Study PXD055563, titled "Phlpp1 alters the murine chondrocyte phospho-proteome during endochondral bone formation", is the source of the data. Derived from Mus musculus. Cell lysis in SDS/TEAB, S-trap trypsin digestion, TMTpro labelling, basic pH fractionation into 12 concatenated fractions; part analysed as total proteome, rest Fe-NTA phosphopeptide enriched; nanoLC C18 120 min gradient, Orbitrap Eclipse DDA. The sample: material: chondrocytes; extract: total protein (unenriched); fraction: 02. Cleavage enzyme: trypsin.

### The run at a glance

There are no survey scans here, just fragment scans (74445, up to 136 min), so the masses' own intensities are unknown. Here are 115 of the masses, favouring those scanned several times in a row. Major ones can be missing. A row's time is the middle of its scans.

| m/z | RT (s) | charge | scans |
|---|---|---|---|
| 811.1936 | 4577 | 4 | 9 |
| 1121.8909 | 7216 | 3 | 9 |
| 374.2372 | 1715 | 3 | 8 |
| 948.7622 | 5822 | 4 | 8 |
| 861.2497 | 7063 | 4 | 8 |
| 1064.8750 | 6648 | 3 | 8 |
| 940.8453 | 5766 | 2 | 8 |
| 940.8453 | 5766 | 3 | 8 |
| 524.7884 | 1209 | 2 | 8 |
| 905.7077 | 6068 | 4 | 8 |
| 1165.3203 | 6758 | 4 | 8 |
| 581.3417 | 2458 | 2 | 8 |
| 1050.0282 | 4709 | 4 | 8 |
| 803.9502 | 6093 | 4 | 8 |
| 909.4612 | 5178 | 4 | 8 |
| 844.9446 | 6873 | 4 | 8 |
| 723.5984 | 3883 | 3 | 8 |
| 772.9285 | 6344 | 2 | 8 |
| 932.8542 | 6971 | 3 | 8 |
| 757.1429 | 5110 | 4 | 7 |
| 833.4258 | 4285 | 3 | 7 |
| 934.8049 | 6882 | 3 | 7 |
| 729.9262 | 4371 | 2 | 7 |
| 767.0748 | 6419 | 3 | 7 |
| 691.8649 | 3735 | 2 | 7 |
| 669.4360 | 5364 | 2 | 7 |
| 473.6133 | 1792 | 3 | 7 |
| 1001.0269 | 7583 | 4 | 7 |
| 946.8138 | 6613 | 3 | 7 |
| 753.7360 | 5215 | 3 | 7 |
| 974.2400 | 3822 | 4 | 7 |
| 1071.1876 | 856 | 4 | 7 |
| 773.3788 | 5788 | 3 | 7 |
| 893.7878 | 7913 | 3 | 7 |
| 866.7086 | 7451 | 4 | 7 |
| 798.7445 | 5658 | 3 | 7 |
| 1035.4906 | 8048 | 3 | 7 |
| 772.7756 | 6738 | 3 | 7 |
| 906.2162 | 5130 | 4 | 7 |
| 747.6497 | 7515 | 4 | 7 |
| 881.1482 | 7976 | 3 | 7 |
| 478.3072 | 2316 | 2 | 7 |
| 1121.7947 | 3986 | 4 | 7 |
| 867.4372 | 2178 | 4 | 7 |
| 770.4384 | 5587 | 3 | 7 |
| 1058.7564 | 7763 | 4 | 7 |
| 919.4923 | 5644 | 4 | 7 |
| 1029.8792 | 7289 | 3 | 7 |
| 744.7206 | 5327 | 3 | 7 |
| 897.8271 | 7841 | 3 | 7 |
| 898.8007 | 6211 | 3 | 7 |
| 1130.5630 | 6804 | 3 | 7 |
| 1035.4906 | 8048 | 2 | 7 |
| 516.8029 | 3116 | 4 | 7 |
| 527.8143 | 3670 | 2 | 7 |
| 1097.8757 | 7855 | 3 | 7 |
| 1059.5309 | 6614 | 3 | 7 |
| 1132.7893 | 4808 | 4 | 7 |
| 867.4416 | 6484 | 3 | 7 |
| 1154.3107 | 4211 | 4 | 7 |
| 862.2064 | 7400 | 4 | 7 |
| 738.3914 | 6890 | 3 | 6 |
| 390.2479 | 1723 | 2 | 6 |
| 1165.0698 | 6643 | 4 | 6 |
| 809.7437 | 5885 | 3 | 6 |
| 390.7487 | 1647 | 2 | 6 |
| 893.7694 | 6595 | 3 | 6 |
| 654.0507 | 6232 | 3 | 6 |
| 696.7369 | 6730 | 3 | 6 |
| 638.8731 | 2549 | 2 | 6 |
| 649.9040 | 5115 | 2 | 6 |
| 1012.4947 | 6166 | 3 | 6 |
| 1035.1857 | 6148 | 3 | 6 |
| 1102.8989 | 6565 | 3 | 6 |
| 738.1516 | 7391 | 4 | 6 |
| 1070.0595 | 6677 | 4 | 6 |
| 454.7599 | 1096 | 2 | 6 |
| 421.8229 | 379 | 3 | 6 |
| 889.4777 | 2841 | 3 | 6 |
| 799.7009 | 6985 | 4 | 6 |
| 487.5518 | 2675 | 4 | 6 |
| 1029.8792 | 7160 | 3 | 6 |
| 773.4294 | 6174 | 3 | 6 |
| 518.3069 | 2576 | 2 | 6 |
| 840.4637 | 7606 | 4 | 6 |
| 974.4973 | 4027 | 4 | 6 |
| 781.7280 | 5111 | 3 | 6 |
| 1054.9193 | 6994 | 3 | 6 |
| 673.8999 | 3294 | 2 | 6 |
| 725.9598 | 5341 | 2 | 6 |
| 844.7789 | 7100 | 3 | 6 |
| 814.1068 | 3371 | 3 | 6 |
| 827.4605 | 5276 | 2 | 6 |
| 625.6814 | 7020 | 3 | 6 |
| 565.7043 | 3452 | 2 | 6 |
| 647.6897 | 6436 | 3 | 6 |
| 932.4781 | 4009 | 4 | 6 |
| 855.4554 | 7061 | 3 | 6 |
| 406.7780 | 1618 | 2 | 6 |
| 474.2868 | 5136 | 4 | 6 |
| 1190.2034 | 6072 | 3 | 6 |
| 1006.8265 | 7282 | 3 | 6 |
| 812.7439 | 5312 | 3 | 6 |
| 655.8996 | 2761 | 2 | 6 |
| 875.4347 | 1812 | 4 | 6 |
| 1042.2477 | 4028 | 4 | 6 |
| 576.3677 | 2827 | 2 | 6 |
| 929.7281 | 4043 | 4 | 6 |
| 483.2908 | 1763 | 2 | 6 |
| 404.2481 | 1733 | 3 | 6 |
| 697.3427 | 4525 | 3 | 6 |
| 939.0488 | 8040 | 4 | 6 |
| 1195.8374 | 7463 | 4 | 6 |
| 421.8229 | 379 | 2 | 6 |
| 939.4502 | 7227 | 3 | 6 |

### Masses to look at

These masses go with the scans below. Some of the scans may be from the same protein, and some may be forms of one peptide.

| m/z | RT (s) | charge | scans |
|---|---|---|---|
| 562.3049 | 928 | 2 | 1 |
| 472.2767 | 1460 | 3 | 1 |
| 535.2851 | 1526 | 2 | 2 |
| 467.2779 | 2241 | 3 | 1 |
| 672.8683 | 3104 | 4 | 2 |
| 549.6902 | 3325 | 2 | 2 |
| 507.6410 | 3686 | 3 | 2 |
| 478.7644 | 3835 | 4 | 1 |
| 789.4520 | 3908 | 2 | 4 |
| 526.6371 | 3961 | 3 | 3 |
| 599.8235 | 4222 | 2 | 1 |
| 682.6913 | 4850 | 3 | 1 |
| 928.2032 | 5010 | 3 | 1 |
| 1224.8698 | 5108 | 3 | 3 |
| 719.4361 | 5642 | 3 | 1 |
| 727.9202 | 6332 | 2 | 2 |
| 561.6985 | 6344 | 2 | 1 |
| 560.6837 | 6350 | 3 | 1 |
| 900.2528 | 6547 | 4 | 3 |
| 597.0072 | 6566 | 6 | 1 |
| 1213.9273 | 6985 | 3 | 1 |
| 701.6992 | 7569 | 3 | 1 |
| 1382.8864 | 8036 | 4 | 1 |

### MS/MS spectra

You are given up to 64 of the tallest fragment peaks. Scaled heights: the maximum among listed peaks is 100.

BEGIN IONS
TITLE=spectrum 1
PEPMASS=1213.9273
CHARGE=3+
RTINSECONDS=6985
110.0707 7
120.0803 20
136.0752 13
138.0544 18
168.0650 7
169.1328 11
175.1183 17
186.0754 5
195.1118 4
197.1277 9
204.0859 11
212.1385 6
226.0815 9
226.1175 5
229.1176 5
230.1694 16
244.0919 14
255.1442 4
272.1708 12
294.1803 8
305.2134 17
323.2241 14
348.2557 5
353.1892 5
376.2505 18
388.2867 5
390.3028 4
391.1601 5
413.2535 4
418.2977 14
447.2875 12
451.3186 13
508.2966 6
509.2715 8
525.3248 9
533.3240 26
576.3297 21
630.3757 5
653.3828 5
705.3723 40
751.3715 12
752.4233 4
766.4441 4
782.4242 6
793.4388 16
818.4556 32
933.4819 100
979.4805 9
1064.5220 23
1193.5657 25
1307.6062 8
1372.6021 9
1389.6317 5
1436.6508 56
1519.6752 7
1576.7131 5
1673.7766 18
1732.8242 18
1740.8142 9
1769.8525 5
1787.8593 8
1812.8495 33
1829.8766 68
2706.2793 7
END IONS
Candidate: [+304.2071]-AAEELDMENEFLLPPVFGEEYEEQPRPR picked at isotope +1 (prob. 0.99)
Protein: Zinc finger MYM-type protein 2 (Zmym2, Q9CU65)
What each peak is: 120.0803 (Imm-F), 136.0752 (Imm-Y), 169.1328 (PV-CO internal), 175.1183 (y1), 195.1118 (PP internal), 197.1277 (PV internal), 226.0815 (EN-H2O internal), 226.1175 (QP internal), 229.1176 (LD internal), 244.0919 (EN internal), 255.1442 (y2-NH3), 272.1708 (y2), 294.1803 (PPV internal), 305.2134 (cleaved tag), 348.2557 (a1), 376.2505 (b1), 391.1601 (NEF internal), 447.2875 (b2), 508.2966 (y4-NH3), 525.3248 (y4), 576.3297 (b3), 653.3828 (y5), 705.3723 (b4), 782.4242 (y6), 818.4556 (b5), 933.4819 (b6), 1064.5220 (b7), 1193.5657 (b8), 1307.6062 (b9), 1372.6021 (y11-NH3), 1389.6317 (y11), 1436.6508 (b10), 1519.6752 (y12-NH3), 1732.8242 (y14), 1812.8495 (y15-NH3), 1829.8766 (y15), 2706.2793 (y22)

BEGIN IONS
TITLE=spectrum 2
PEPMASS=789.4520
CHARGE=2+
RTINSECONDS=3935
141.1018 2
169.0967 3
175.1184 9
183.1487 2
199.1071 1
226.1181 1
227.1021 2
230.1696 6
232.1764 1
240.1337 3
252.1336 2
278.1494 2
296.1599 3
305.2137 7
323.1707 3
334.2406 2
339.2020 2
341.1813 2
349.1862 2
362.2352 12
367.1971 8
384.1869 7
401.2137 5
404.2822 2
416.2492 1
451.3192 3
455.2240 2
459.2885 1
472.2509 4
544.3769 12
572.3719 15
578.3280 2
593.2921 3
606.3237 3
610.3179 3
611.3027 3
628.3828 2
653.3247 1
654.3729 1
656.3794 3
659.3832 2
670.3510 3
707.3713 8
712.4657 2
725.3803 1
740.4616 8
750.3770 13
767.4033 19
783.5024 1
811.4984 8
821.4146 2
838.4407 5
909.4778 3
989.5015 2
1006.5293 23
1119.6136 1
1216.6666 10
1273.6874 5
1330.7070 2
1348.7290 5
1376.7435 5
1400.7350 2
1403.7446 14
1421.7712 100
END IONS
Candidate: [+304.2071]-GPLPAAPPTAPER (prob. 0.99)
Protein: Reticulon-4 (Rtn4, Q99P72)
What each peak is: 141.1018 (PA-CO internal), 169.0967 (PA internal), 175.1184 (y1), 199.1071 (PT internal), 227.1021 (PE internal), 240.1337 (PAA internal), 278.1494 (PPT-H2O internal), 296.1599 (PPT internal), 305.2137 (cleaved tag), 334.2406 (a1), 362.2352 (b1), 367.1971 (APPT internal), 384.1869 (y3-NH3), 401.2137 (y3), 455.2240 (y4-NH3), 459.2885 (b2), 472.2509 (y4), 544.3769 (a3), 572.3719 (b3), 593.2921 (PPTAPE internal), 653.3247 (y6-NH3), 670.3510 (y6), 712.4657 (a5), 740.4616 (b5), 750.3770 (y7-NH3), 767.4033 (y7), 783.5024 (a6), 811.4984 (b6), 821.4146 (y8-NH3), 838.4407 (y8), 909.4778 (y9), 989.5015 (y10-NH3), 1006.5293 (y10), 1119.6136 (y11), 1216.6666 (y12)

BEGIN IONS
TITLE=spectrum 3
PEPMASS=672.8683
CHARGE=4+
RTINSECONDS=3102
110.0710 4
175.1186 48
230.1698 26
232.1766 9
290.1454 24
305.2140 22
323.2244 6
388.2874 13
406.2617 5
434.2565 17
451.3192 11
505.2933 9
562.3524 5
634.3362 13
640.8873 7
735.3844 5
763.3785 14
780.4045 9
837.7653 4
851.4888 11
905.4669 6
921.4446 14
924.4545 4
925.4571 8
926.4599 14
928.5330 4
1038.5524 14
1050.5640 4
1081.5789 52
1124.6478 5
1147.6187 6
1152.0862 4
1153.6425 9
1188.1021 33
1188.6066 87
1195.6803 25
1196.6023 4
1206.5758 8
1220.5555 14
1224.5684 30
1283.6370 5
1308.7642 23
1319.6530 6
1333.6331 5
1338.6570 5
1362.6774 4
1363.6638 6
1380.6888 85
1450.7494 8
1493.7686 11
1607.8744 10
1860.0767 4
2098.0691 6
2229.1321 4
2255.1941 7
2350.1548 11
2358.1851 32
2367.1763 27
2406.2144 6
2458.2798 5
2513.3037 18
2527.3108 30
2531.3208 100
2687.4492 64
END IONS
Candidate: [+304.2071]-EAEEK[+304.2071]LPSDTEK[+304.2071]EDR (prob. 0.99)
Protein: Reticulon-4 (Rtn4, Q99P72)
What each peak is: 175.1186 (y1), 290.1454 (y2), 305.2140 (cleaved tag), 406.2617 (a1), 434.2565 (b1), 505.2933 (b2), 634.3362 (b3), 735.3844 (a4), 763.3785 (b4), 851.4888 (y4), 1081.5789 (y6), 1195.6803 (b5), 1196.6023 (y7), 1283.6370 (y8), 1308.7642 (b6), 1362.6774 (y9-H2O), 1363.6638 (y9-NH3), 1380.6888 (y9), 1493.7686 (y10), 1607.8744 (b9), 2255.1941 (y14)

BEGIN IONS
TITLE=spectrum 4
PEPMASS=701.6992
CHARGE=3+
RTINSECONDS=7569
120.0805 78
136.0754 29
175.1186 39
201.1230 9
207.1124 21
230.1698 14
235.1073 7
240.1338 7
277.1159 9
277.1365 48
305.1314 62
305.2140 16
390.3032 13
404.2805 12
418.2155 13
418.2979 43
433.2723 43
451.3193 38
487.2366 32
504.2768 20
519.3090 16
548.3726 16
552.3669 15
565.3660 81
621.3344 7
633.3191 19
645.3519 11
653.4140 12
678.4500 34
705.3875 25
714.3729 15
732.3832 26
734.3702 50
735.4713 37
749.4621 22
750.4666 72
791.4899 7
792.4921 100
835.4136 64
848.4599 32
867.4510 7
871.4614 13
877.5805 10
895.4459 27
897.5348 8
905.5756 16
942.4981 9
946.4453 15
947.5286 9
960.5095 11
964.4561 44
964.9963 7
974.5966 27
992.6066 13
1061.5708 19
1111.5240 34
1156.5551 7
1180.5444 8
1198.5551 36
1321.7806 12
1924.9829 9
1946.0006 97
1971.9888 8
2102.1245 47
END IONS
Candidate: [+304.2071]-QPDSYFNVLNAFLDR (prob. 0.99)
Protein: Cysteine protease (Atg4b, A0A0R4J065)
What each peak is: 120.0805 (Imm-F), 136.0754 (Imm-Y), 175.1186 (y1), 305.2140 (cleaved tag), 433.2723 (b1), 621.3344 (y5), 645.3519 (b3), 714.3729 (b4-H2O), 732.3832 (b4), 848.4599 (y7), 867.4510 (a5), 895.4459 (b5), 947.5286 (y8), 1061.5708 (y9), 1156.5551 (b7)
Probably mixed in: [+304.2071]-LFIGGLSFETTEESLR, 3+, precursor 701.71. Ions: 504.2768 (y4), 565.3660 (b2), 633.3191 (y5), 678.4500 (b3), 734.3702 (y6), 735.4713 (b4), 792.4921 (b5), 835.4136 (y7), 905.5756 (b6), 964.4561 (y8), 992.6066 (b7), 1111.5240 (y9), 1198.5551 (y10)

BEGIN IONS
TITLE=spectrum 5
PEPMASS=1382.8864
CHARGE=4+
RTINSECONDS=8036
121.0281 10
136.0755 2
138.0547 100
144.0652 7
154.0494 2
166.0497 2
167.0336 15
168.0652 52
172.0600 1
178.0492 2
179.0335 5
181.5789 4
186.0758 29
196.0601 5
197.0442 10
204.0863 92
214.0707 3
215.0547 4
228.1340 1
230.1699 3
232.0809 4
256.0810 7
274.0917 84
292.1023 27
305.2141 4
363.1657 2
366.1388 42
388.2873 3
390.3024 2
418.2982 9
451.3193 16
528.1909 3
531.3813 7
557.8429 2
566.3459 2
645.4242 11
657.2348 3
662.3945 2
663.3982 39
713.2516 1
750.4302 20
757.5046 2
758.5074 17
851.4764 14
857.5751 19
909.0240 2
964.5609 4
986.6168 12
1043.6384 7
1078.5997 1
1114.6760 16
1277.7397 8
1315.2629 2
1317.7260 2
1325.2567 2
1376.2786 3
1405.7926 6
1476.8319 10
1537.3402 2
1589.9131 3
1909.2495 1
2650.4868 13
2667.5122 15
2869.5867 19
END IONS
Candidate: [+304.2071]-LLNLVEGAYQALN[+2861.0001]LTSPDK[+304.2071] (prob. 0.90)
Protein: a variant or close relative of MLV-related proviral Env polyprotein (P10404)
What each peak is: 136.0755 (Imm-Y), 138.0547 (HexNAc fragment oxonium), 144.0652 (HexNAc fragment oxonium), 168.0652 (HexNAc-2H2O oxonium), 186.0758 (HexNAc-H2O oxonium), 204.0863 (HexNAc oxonium), 228.1340 (LN internal), 274.0917 (NeuAc-H2O oxonium), 292.1023 (NeuAc oxonium), 305.2141 (cleaved tag), 363.1657 (AYQ internal), 366.1388 (HexHexNAc oxonium), 390.3024 (a1), 418.2982 (b1), 451.3193 (y1), 528.1909 (Hex2HexNAc oxonium), 531.3813 (b2), 566.3459 (y2), 645.4242 (b3), 657.2348 (HexHexNAcNeuAc oxonium), 663.3982 (y3), 750.4302 (y4), 758.5074 (b4), 851.4764 (y5), 857.5751 (b5), 964.5609 (y6), 986.6168 (b6), 1043.6384 (b7), 1078.5997 (y7), 1114.6760 (b8), 1277.7397 (b9), 1405.7926 (b10), 1476.8319 (b11), 1537.3402 (Y2++), 1589.9131 (b12), 2667.5122 (Y0)

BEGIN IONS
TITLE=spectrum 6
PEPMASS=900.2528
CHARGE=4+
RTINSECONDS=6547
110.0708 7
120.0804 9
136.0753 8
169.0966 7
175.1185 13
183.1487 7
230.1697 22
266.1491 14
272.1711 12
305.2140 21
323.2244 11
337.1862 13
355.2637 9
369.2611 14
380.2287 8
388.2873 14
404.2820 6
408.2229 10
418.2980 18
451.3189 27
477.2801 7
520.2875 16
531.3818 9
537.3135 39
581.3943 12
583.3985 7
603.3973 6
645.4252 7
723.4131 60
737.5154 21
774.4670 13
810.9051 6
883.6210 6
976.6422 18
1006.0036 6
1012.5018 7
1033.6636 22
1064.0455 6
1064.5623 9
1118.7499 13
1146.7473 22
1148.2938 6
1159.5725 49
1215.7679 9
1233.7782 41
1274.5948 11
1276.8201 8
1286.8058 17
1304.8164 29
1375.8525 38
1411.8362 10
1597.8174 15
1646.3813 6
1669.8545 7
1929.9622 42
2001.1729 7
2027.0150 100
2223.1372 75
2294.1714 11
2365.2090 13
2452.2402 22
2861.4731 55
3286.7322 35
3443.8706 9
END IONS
Candidate: unassigned

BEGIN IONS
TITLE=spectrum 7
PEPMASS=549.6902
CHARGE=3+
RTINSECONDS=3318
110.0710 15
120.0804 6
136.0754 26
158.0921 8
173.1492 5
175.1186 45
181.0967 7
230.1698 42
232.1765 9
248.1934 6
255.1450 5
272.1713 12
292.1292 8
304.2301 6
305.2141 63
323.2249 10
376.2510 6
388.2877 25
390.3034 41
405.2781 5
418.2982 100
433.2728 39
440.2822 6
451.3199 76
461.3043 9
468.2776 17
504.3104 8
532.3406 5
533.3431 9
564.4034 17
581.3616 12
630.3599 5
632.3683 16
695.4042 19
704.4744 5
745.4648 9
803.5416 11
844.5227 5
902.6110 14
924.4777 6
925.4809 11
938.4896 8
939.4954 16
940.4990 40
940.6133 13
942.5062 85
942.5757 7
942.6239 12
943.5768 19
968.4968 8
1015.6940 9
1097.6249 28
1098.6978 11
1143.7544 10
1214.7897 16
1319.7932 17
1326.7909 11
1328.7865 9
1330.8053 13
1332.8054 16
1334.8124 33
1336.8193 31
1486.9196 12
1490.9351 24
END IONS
Candidate: [+304.2071]-QAQIVVK[+304.2071]PR (prob. 0.99)
Protein: Coiled-coil domain-containing protein 43 (Ccdc43, Q9CR29)
What each peak is: 158.0921 (y1-NH3), 175.1186 (y1), 255.1450 (y2-NH3), 272.1713 (y2), 305.2141 (cleaved tag), 405.2781 (a1), 433.2728 (b1), 504.3104 (b2), 632.3683 (b3), 704.4744 (y3), 803.5416 (y4), 844.5227 (b5), 902.6110 (y5), 1015.6940 (y6), 1143.7544 (y7), 1214.7897 (y8)

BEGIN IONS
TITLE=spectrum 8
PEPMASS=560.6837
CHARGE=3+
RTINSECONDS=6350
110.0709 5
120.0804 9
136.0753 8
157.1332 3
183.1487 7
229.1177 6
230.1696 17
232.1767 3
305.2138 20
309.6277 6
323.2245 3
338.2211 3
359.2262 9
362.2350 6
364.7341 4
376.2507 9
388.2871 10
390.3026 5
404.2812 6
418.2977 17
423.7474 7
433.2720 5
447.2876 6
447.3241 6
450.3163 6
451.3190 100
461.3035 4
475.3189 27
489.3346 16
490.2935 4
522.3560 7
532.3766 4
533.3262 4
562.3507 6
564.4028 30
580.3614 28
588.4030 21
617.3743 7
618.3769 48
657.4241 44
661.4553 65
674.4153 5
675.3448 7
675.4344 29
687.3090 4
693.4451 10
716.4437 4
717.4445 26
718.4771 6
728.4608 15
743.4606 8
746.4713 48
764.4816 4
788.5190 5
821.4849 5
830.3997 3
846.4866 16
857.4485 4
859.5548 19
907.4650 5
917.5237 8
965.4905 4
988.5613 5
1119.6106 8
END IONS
Candidate: [+304.2071]-GLISALC[+57.0215]PLK[+304.2071] (prob. 0.99)
Protein: Monocyte differentiation antigen CD14 (Cd14, P10810)
What each peak is: 305.2138 (cleaved tag), 362.2350 (b1), 447.3241 (a2), 451.3190 (y1), 475.3189 (b2), 564.4028 (y2), 588.4030 (b3), 657.4241 (b4-H2O), 661.4553 (y3), 675.4344 (b4), 718.4771 (a5), 728.4608 (b5-H2O), 746.4713 (b5), 821.4849 (y4), 859.5548 (b6)
Probably mixed in: [+304.2071]-LAEVEAALEK[+304.2071], 3+, precursor 561.01. Ions: 489.3346 (b2), 580.3614 (y2), 618.3769 (b3), 693.4451 (y3), 717.4445 (b4), 764.4816 (y4), 846.4866 (b5), 917.5237 (b6), 988.5613 (b7)

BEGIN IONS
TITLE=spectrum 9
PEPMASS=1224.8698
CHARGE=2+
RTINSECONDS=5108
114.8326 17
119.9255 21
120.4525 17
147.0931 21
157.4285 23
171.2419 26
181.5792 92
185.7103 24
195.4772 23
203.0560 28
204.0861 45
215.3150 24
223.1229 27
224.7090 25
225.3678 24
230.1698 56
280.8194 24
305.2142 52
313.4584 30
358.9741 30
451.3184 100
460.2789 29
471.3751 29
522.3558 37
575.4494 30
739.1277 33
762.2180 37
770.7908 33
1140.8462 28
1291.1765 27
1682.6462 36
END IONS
Candidate: not identified

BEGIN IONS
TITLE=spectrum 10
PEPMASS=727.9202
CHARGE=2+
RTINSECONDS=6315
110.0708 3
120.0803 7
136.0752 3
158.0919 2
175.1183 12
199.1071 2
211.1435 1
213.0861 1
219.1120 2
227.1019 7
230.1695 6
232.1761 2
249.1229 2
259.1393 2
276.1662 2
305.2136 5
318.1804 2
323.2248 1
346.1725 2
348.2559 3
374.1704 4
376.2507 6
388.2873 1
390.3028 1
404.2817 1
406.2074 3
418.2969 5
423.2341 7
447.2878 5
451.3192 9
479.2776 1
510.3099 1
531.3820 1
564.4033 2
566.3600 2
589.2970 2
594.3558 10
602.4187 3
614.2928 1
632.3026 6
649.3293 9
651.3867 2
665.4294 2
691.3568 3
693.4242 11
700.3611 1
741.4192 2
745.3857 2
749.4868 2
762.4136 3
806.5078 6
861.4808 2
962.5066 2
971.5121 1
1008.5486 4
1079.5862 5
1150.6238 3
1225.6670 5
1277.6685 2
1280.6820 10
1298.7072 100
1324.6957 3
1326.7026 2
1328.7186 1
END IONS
Candidate: [+304.2071]-AAFVLPEFTR (prob. 0.99)
Protein: Spermidine synthase (Srm, Q64674)
What each peak is: 120.0803 (Imm-F), 158.0919 (y1-NH3), 175.1183 (y1), 259.1393 (y2-NH3), 276.1662 (y2), 305.2136 (cleaved tag), 318.1804 (AFV internal), 348.2559 (a1), 374.1704 (PEF internal), 376.2507 (b1), 406.2074 (y3-NH3), 423.2341 (y3), 447.2878 (b2), 566.3600 (a3), 594.3558 (b3), 632.3026 (y5-NH3), 649.3293 (y5), 665.4294 (a4), 693.4242 (b4), 745.3857 (y6-NH3), 762.4136 (y6), 806.5078 (b5), 861.4808 (y7), 1008.5486 (y8), 1079.5862 (y9)

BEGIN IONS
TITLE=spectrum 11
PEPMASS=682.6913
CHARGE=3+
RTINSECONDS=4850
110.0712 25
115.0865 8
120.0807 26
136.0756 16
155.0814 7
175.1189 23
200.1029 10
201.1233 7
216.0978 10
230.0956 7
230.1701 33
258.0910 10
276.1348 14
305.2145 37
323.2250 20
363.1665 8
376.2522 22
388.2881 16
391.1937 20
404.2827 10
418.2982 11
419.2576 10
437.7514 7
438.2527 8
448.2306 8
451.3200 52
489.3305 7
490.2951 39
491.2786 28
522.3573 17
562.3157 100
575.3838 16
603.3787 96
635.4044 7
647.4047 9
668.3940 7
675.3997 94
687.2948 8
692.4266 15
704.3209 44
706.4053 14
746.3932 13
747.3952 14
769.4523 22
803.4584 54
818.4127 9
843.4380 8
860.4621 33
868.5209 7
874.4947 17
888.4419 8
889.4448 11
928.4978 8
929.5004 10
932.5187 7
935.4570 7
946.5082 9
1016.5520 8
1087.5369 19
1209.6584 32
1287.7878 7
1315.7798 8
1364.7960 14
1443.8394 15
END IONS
Candidate: [+304.2071]-ANLPC[+57.0215]VGAAALPTDSER (prob. 0.99)
Protein: Cysteine protease (Atg4b, A0A0R4J065)
What each peak is: 175.1189 (y1), 200.1029 (GAA internal), 305.2145 (cleaved tag), 376.2522 (b1), 391.1937 (y3), 490.2951 (b2), 575.3838 (a3), 603.3787 (b3), 687.2948 (y6-NH3), 704.3209 (y6), 843.4380 (b5-NH3), 860.4621 (b5), 888.4419 (y8), 1016.5520 (b7), 1087.5369 (y11)

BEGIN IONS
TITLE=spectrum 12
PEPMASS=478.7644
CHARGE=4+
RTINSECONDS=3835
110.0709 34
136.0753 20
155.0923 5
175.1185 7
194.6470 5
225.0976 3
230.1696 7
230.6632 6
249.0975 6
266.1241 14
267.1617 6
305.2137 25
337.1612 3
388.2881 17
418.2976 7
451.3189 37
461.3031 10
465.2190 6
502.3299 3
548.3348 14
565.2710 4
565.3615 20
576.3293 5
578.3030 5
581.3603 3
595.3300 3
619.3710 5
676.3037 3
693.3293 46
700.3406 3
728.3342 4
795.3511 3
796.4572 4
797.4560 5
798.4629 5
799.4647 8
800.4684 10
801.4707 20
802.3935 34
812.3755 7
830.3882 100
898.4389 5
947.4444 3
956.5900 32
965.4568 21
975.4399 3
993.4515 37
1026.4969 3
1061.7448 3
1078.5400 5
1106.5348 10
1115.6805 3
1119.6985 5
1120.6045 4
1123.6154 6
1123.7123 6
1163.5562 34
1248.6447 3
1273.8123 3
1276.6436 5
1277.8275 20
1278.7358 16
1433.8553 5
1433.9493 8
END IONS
Candidate: HQAQIDHYLGLANK[+304.2071] (prob. 0.99)
Protein: Reticulon-4 (Rtn4, Q99P72)
What each peak is: 110.0709 (Imm-H), 136.0753 (Imm-Y), 249.0975 (b2-NH3), 266.1241 (b2), 305.2137 (cleaved tag), 337.1612 (b3), 451.3189 (y1), 465.2190 (b4), 548.3348 (y2-NH3), 565.3615 (y2), 578.3030 (b5), 619.3710 (y3-NH3), 676.3037 (b6-NH3), 693.3293 (b6), 802.3935 (a7), 812.3755 (b7-H2O), 830.3882 (b7), 965.4568 (a8), 975.4399 (b8-H2O), 993.4515 (b8), 1078.5400 (a9), 1106.5348 (b9), 1163.5562 (b10), 1248.6447 (a11), 1276.6436 (b11)

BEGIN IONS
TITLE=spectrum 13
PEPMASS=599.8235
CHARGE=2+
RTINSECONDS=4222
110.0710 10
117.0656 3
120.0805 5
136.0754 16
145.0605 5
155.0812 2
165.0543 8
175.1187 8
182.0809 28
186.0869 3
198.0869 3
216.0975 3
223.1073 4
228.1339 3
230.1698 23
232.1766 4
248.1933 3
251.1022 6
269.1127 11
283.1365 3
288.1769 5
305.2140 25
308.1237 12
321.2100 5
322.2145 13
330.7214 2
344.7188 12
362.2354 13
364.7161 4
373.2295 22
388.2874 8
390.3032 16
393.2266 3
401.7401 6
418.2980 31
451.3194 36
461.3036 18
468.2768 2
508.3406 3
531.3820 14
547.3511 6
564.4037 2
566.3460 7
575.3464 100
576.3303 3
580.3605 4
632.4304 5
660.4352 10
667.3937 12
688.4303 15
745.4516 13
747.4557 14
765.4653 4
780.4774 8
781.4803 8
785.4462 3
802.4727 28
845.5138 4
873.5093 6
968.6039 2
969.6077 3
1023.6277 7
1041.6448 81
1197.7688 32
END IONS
Candidate: [+304.2071]-GVNIGGAGSY (prob. 0.99)
Protein: Cysteine-rich protein 2 (Crip2, Q9DCT8)
What each peak is: 136.0754 (Imm-Y), 182.0809 (y1), 186.0869 (GGA internal), 198.0869 (AGS-H2O internal), 216.0975 (AGS internal), 228.1339 (IGG internal), 251.1022 (y2-H2O), 269.1127 (y2), 305.2140 (cleaved tag), 308.1237 (y3-H2O), 362.2354 (b1), 461.3036 (b2), 547.3511 (a3), 575.3464 (b3), 660.4352 (a4), 688.4303 (b4), 745.4516 (b5), 785.4462 (b6-NH3), 802.4727 (b6), 845.5138 (a7), 873.5093 (b7)

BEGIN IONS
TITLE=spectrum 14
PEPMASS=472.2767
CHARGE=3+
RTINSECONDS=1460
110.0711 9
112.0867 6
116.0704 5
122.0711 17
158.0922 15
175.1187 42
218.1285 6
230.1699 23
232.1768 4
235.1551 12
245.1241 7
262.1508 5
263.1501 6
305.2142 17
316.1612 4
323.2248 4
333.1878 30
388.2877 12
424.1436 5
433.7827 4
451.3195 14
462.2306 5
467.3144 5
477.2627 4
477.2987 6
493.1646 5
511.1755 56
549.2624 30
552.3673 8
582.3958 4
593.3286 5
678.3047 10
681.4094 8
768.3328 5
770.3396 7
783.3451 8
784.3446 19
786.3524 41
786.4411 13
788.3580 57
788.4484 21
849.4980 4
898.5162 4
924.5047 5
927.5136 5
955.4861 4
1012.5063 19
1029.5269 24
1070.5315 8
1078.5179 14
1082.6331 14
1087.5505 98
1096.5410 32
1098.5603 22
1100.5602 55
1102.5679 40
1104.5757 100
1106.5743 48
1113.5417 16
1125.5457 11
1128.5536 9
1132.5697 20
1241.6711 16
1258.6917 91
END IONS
Candidate: [+304.2071]-K[+304.2071]ESEASR (prob. 0.90)
Protein: Protein phosphatase 1 regulatory subunit 12A (Ppp1r12a, Q9DBR7)
What each peak is: 112.0867 (Imm-R-NH3), 158.0922 (y1-NH3), 175.1187 (y1), 245.1241 (y2-NH3), 262.1508 (y2), 305.2142 (cleaved tag), 316.1612 (y3-NH3), 333.1878 (y3), 433.7827 (b2++), 462.2306 (y4), 477.2987 (b3++), 549.2624 (y5), 678.3047 (y6), 1082.6331 (b4)

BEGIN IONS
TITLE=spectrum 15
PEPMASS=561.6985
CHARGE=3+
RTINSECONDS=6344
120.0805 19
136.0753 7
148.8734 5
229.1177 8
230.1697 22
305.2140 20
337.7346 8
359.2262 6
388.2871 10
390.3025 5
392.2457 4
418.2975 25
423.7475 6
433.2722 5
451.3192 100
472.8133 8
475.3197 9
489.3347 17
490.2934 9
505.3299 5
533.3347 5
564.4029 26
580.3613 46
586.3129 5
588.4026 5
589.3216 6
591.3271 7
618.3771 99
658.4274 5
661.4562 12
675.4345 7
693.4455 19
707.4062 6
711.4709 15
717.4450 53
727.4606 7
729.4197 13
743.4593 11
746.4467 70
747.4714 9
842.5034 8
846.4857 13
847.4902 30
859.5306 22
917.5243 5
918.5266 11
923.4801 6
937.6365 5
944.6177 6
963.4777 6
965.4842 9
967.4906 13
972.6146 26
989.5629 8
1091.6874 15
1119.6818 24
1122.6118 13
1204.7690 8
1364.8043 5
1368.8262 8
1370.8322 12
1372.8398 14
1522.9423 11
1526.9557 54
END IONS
Candidate: [+304.2071]-RGLDLLFLK[+304.2071] (prob. 0.98)
Protein: MLV-related proviral Env polyprotein (P10404) (or a close relative)
What each peak is: 120.0805 (Imm-F), 305.2140 (cleaved tag), 451.3192 (y1), 564.4029 (y2), 711.4709 (y3), 729.4197 (b4-NH3), 746.4467 (b4), 842.5034 (b5-NH3), 859.5306 (b5), 937.6365 (y5), 944.6177 (a6), 972.6146 (b6), 1091.6874 (a7), 1119.6818 (b7), 1204.7690 (y8-H2O)
Probably mixed in: [+304.2071]-LAEVEAALEK[+304.2071], 3+, precursor 561.01. Ions: 489.3347 (b2), 580.3613 (y2), 618.3771 (b3), 693.4455 (y3), 717.4450 (b4), 846.4857 (b5), 917.5243 (b6)

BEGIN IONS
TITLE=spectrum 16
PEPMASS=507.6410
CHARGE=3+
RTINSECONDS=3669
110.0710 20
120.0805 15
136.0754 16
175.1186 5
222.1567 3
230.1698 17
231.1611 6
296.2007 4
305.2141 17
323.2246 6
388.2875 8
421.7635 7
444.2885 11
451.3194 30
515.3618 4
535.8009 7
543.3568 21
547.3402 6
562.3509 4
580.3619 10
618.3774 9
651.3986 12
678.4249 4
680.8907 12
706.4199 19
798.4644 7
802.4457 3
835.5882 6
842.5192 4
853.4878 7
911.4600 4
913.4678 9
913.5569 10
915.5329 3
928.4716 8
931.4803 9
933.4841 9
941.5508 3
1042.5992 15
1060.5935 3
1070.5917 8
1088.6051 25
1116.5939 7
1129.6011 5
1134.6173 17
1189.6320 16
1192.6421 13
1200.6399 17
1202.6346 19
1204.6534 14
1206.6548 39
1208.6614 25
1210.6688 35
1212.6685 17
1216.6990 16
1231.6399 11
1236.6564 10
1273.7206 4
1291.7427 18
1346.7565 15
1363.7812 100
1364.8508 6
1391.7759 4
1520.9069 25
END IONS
Candidate: [+304.2071]-RVYFAEK[+304.2071] (prob. 0.99)
Protein: Cysteine-rich protein 2 (Crip2, Q9DCT8)
What each peak is: 120.0805 (Imm-F), 136.0754 (Imm-Y), 231.1611 (b1++), 305.2141 (cleaved tag), 451.3194 (y1), 535.8009 (b6++), 543.3568 (b2-NH3), 562.3509 (y2-H2O), 580.3619 (y2), 651.3986 (y3), 706.4199 (b3-NH3), 798.4644 (y4), 853.4878 (b4-NH3), 913.5569 (a5), 941.5508 (b5), 1042.5992 (a6), 1060.5935 (y6), 1070.5917 (b6), 1520.9069 (prec)

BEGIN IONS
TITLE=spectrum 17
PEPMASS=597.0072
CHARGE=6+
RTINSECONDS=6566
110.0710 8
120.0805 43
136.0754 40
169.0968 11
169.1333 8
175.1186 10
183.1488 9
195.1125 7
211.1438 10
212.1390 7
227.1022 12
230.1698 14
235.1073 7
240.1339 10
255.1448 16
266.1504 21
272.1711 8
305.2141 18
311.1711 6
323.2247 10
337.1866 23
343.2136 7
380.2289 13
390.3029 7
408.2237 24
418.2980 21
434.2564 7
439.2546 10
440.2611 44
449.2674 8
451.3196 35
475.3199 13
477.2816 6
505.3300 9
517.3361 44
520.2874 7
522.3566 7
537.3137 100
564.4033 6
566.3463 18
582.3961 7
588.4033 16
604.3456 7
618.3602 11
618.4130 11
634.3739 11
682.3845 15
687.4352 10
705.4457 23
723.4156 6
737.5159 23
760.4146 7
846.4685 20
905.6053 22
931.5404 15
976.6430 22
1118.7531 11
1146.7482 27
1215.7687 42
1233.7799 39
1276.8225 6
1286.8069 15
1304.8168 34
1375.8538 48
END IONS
Candidate: [+304.2071]-K[+304.2071]PAAGLSAAPVPPAAAPLLDFSSDSVPPAPR picked at isotope +1 (prob. 0.90)
Protein: Reticulon-4 (Rtn4, Q99P72)
What each peak is: 120.0805 (Imm-F), 169.0968 (PA internal), 175.1186 (y1), 183.1488 (PL-CO internal), 195.1125 (PP internal), 211.1438 (PL internal), 235.1073 (FS internal), 240.1339 (PAA internal), 255.1448 (y2-NH3), 266.1504 (PPA internal), 272.1711 (y2), 305.2141 (cleaved tag), 311.1711 (PAAA internal), 337.1866 (PPAA internal), 408.2237 (PPAAA internal), 439.2546 (PLLD internal), 440.2611 (y4), 517.3361 (b5++), 520.2874 (y5-NH3), 537.3137 (y5), 723.4156 (y7), 737.5159 (b1), 905.6053 (b3), 976.6430 (b4), 1118.7531 (a6), 1146.7482 (b6), 1215.7687 (b7-H2O), 1233.7799 (b7), 1276.8225 (a8), 1286.8069 (b8-H2O), 1304.8168 (b8), 1375.8538 (b9)

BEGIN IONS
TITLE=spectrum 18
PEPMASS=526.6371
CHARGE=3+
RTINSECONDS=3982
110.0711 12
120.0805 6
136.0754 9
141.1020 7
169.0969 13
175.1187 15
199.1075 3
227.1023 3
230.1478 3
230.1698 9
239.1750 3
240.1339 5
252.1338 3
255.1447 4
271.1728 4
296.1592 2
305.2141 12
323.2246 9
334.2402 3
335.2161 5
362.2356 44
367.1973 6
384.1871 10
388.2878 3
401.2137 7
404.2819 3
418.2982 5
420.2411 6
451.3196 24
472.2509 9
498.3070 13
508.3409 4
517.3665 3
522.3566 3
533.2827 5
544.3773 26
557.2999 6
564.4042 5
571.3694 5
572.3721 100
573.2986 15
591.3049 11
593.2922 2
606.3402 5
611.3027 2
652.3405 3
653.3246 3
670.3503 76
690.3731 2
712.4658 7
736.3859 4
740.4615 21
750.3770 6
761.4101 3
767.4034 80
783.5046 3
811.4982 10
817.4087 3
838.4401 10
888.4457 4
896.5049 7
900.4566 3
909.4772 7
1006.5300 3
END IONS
The same neutral mass as scan 2, at another charge. The peaks in common include scan 2's y1, y3, y4, y6, y7, y8, y9 and y10.
Candidate: [+304.2071]-GPLPAAPPTAPER (prob. 0.99)
Protein: Reticulon-4 (Rtn4, Q99P72)
What each peak is: 141.1020 (PA-CO internal), 169.0969 (PA internal), 175.1187 (y1), 199.1075 (PT internal), 227.1023 (PE internal), 240.1339 (PAA internal), 296.1592 (PPT internal), 305.2141 (cleaved tag), 334.2402 (a1), 362.2356 (b1), 367.1973 (APPT internal), 384.1871 (y3-NH3), 401.2137 (y3), 472.2509 (y4), 544.3773 (a3), 572.3721 (b3), 573.2986 (y5), 593.2922 (PPTAPE internal), 652.3405 (y6-H2O), 653.3246 (y6-NH3), 670.3503 (y6), 712.4658 (a5), 740.4615 (b5), 750.3770 (y7-NH3), 767.4034 (y7), 783.5046 (a6), 811.4982 (b6), 838.4401 (y8), 909.4772 (y9), 1006.5300 (y10)

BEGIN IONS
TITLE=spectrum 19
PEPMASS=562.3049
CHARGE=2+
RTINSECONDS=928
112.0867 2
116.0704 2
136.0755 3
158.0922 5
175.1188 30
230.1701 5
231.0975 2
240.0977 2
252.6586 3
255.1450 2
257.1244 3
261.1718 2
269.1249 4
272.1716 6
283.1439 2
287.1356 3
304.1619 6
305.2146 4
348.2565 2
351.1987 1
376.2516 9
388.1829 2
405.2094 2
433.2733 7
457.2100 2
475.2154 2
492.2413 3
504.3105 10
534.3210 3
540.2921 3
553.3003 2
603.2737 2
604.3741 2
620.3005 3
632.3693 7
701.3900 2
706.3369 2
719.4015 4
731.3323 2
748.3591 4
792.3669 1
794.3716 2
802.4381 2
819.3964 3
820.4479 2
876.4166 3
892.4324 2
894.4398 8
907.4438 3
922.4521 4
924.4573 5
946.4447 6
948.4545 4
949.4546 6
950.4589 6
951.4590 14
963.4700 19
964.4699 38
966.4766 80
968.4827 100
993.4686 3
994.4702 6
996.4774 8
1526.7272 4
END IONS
Candidate: [+304.2071]-AQQSTER (prob. 0.99)
Protein: Nuclear receptor-binding factor 2 (Nrbf2, Q8VCQ3)
What each peak is: 112.0867 (Imm-R-NH3), 158.0922 (y1-NH3), 175.1188 (y1), 287.1356 (y2-NH3), 304.1619 (y2), 305.2146 (cleaved tag), 348.2565 (a1), 376.2516 (b1), 388.1829 (y3-NH3), 405.2094 (y3), 475.2154 (y4-NH3), 492.2413 (y4), 504.3105 (b2), 553.3003 (prec-H2O++), 603.2737 (y5-NH3), 604.3741 (a3), 620.3005 (y5), 632.3693 (b3), 701.3900 (b4-H2O), 719.4015 (b4), 731.3323 (y6-NH3), 748.3591 (y6), 802.4381 (b5-H2O), 820.4479 (b5)

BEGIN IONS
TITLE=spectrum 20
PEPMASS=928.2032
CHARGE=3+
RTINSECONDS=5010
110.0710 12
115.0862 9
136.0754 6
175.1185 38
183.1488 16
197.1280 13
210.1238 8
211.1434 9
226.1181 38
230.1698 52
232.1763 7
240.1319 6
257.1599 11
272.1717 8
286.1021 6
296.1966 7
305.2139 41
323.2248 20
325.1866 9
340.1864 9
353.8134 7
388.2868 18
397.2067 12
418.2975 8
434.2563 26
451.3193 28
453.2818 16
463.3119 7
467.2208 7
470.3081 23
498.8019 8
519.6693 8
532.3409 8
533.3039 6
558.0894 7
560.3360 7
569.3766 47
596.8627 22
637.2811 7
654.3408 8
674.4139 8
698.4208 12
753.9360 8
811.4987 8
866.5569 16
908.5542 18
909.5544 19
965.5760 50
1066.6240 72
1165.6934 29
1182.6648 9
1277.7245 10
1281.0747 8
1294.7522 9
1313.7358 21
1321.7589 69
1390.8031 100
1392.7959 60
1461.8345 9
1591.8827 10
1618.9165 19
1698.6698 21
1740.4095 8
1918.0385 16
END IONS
Candidate: [+304.2071]-EK[+304.2071]PQTEAPQVTGPIEVPVVR (prob. 0.99)
Protein: Cysteine-rich protein 2 (Crip2, Q9DCT8)
What each peak is: 175.1185 (y1), 183.1488 (PI-CO internal), 197.1280 (VP internal), 211.1434 (PI internal), 226.1181 (PQ internal), 257.1599 (y2-NH3), 296.1966 (VPV internal), 305.2139 (cleaved tag), 325.1866 (PQV internal), 340.1864 (PIE internal), 397.2067 (GPIE internal), 434.2563 (b1), 453.2818 (y4-NH3), 470.3081 (y4), 569.3766 (y5), 596.8627 (b5++), 698.4208 (y6), 811.4987 (y7), 866.5569 (b2), 908.5542 (y8), 909.5544 (y8 13C), 965.5760 (y9), 1066.6240 (y10), 1165.6934 (y11), 1321.7589 (b6), 1390.8031 (y13), 1392.7959 (b7), 1461.8345 (y14)

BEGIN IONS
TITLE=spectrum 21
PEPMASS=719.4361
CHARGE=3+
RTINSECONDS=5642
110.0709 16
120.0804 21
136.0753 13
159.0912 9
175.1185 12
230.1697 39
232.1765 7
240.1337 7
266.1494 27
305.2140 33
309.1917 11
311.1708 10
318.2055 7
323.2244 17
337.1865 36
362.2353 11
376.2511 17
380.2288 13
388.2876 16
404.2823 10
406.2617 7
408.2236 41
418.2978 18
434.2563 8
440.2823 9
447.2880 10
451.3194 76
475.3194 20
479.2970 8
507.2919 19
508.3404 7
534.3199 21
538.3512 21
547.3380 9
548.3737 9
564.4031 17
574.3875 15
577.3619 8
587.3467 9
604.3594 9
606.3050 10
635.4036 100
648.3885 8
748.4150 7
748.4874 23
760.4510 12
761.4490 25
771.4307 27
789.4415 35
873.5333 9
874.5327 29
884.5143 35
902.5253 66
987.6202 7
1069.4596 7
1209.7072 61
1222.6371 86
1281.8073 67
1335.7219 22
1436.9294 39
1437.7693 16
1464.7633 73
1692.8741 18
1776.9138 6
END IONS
Candidate: [+304.2071]-AASAPSLPPAAAVLPSK[+304.2071] (prob. 0.99)
Protein: Reticulon-4 (Rtn4, Q99P72)
What each peak is: 240.1337 (PAA internal), 266.1494 (PPA internal), 305.2140 (cleaved tag), 311.1708 (PAAA internal), 318.2055 (y3++), 337.1865 (PPAA internal), 376.2511 (b1), 408.2236 (PPAAA internal), 447.2880 (b2), 451.3194 (y1), 507.2919 (PPAAAV internal), 534.3199 (b3), 538.3512 (y2), 587.3467 (b4-H2O), 635.4036 (y3), 748.4874 (y4), 761.4490 (a6), 771.4307 (b6-H2O), 789.4415 (b6), 874.5327 (a7), 884.5143 (b7-H2O), 902.5253 (b7)

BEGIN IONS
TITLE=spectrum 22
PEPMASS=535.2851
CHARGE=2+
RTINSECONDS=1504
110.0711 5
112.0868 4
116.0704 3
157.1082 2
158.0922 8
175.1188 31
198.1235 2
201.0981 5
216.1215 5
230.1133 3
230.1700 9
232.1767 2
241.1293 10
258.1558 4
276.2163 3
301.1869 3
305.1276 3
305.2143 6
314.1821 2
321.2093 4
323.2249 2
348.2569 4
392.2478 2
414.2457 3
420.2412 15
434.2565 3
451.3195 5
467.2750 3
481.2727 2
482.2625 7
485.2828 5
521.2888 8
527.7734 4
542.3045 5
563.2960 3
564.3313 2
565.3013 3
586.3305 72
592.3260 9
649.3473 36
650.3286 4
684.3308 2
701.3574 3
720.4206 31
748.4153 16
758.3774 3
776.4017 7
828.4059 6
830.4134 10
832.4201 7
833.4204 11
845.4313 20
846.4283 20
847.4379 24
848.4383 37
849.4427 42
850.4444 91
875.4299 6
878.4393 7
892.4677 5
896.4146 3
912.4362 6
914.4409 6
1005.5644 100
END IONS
Candidate: [+304.2071]-DTAGVM[+15.9949]R (prob. 0.80)
Protein: Protein phosphatase 1 regulatory subunit 12A (Ppp1r12a, Q9DBR7), if the peptide is right
What each peak is: 112.0868 (Imm-R-NH3), 157.1082 (y1-H2O), 158.0922 (y1-NH3), 175.1188 (y1), 258.1558 (y2-CH4SO), 305.1276 (y2-NH3), 305.2143 (cleaved tag), 392.2478 (a1), 414.2457 (y4-CH4SO), 420.2412 (b1), 485.2828 (y5-CH4SO), 521.2888 (b2), 564.3313 (a3), 586.3305 (y6-CH4SO), 592.3260 (b3), 649.3473 (b4), 650.3286 (y6), 720.4206 (a5), 748.4153 (b5)

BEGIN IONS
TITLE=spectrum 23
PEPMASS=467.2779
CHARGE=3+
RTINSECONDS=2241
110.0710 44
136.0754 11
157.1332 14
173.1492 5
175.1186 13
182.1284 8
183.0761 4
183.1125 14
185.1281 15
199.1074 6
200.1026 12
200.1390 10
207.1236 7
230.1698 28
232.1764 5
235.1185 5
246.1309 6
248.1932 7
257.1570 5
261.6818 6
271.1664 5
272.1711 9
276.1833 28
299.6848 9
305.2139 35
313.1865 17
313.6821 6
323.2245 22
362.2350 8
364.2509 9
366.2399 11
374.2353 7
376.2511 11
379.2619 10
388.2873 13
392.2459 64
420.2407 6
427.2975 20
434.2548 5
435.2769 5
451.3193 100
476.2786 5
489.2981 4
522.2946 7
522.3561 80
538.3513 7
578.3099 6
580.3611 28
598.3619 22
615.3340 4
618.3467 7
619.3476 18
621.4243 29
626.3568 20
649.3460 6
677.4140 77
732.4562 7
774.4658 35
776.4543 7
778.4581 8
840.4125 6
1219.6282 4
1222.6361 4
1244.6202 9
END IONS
Candidate: [+304.2071]-SPHPPEK[+304.2071] (prob. 0.99)
Protein: Apolipoprotein M (Apom, Q9Z1R3)
What each peak is: 110.0710 (Imm-H), 305.2139 (cleaved tag), 313.6821 (b3++), 364.2509 (a1), 392.2459 (b1), 451.3193 (y1), 489.2981 (b2), 580.3611 (y2), 598.3619 (a3), 626.3568 (b3), 677.4140 (y3), 774.4658 (y4)

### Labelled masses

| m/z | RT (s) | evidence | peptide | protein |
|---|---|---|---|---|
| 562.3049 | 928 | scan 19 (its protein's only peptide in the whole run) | [+304.2071]-AQQSTER | Nrbf2 (rests on one peptide) |
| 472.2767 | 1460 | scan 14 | [+304.2071]-K[+304.2071]ESEASR | Ppp1r12a |
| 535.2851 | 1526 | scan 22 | [+304.2071]-DTAGVM[+15.9949]R (uncertain) | Ppp1r12a, if the peptide is right |
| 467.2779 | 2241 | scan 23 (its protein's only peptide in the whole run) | [+304.2071]-SPHPPEK[+304.2071] | Apom (rests on one peptide) |
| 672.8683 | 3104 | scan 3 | [+304.2071]-EAEEK[+304.2071]LPSDTEK[+304.2071]EDR | Rtn4 |
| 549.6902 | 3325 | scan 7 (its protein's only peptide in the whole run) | [+304.2071]-QAQIVVK[+304.2071]PR | Ccdc43 (rests on one peptide) |
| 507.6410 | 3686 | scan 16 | [+304.2071]-RVYFAEK[+304.2071] | Crip2 |
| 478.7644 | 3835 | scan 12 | HQAQIDHYLGLANK[+304.2071] | Rtn4 |
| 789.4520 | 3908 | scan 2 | [+304.2071]-GPLPAAPPTAPER | Rtn4 |
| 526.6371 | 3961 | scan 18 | [+304.2071]-GPLPAAPPTAPER | Rtn4 |
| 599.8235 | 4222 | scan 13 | [+304.2071]-GVNIGGAGSY | Crip2 |
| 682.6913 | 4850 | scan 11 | [+304.2071]-ANLPC[+57.0215]VGAAALPTDSER | Atg4b |
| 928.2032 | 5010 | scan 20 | [+304.2071]-EK[+304.2071]PQTEAPQVTGPIEVPVVR | Crip2 |
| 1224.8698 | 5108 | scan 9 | no label | - |
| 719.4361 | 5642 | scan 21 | [+304.2071]-AASAPSLPPAAAVLPSK[+304.2071] | Rtn4 |
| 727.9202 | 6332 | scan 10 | [+304.2071]-AAFVLPEFTR | Srm |
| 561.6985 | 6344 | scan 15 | [+304.2071]-RGLDLLFLK[+304.2071] | MLV-related proviral Env polyprotein (P10404) (or a close relative) |
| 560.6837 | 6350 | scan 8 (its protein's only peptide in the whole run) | [+304.2071]-GLISALC[+57.0215]PLK[+304.2071] | Cd14 (rests on one peptide) |
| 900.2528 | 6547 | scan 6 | no label | - |
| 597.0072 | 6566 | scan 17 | [+304.2071]-K[+304.2071]PAAGLSAAPVPPAAAPLLDFSSDSVPPAPR picked at isotope +1 | Rtn4 |
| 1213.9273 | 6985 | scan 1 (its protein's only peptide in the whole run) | [+304.2071]-AAEELDMENEFLLPPVFGEEYEEQPRPR picked at isotope +1 | Zmym2 (rests on one peptide) |
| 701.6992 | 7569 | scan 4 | [+304.2071]-QPDSYFNVLNAFLDR | Atg4b |
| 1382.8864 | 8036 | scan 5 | [+304.2071]-LLNLVEGAYQALN[+2861.0001]LTSPDK[+304.2071] | a variant or close relative of MLV-related proviral Env polyprotein (P10404) |

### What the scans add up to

- Scans 2, 3, 12, 17, 18 and 21: 5 peptides of Reticulon-4 (Rtn4, Q99P72). These scans cover residues 59-102, 111-127, 946-960 and 1128-1141 of its 1162 residues.
- Scans 4 and 11: 2 peptides of Cysteine protease (Atg4b, A0A0R4J065). These scans cover residues 104-118 and 185-201 of its 393 residues.
- Scans 5 and 15: 2 peptides of MLV-related proviral Env polyprotein (P10404) or of its close relatives.
- Scans 13, 16 and 20: 3 peptides of Cysteine-rich protein 2 (Crip2, Q9DCT8). These scans cover residues 66-75, 78-97 and 132-138 of its 208 residues.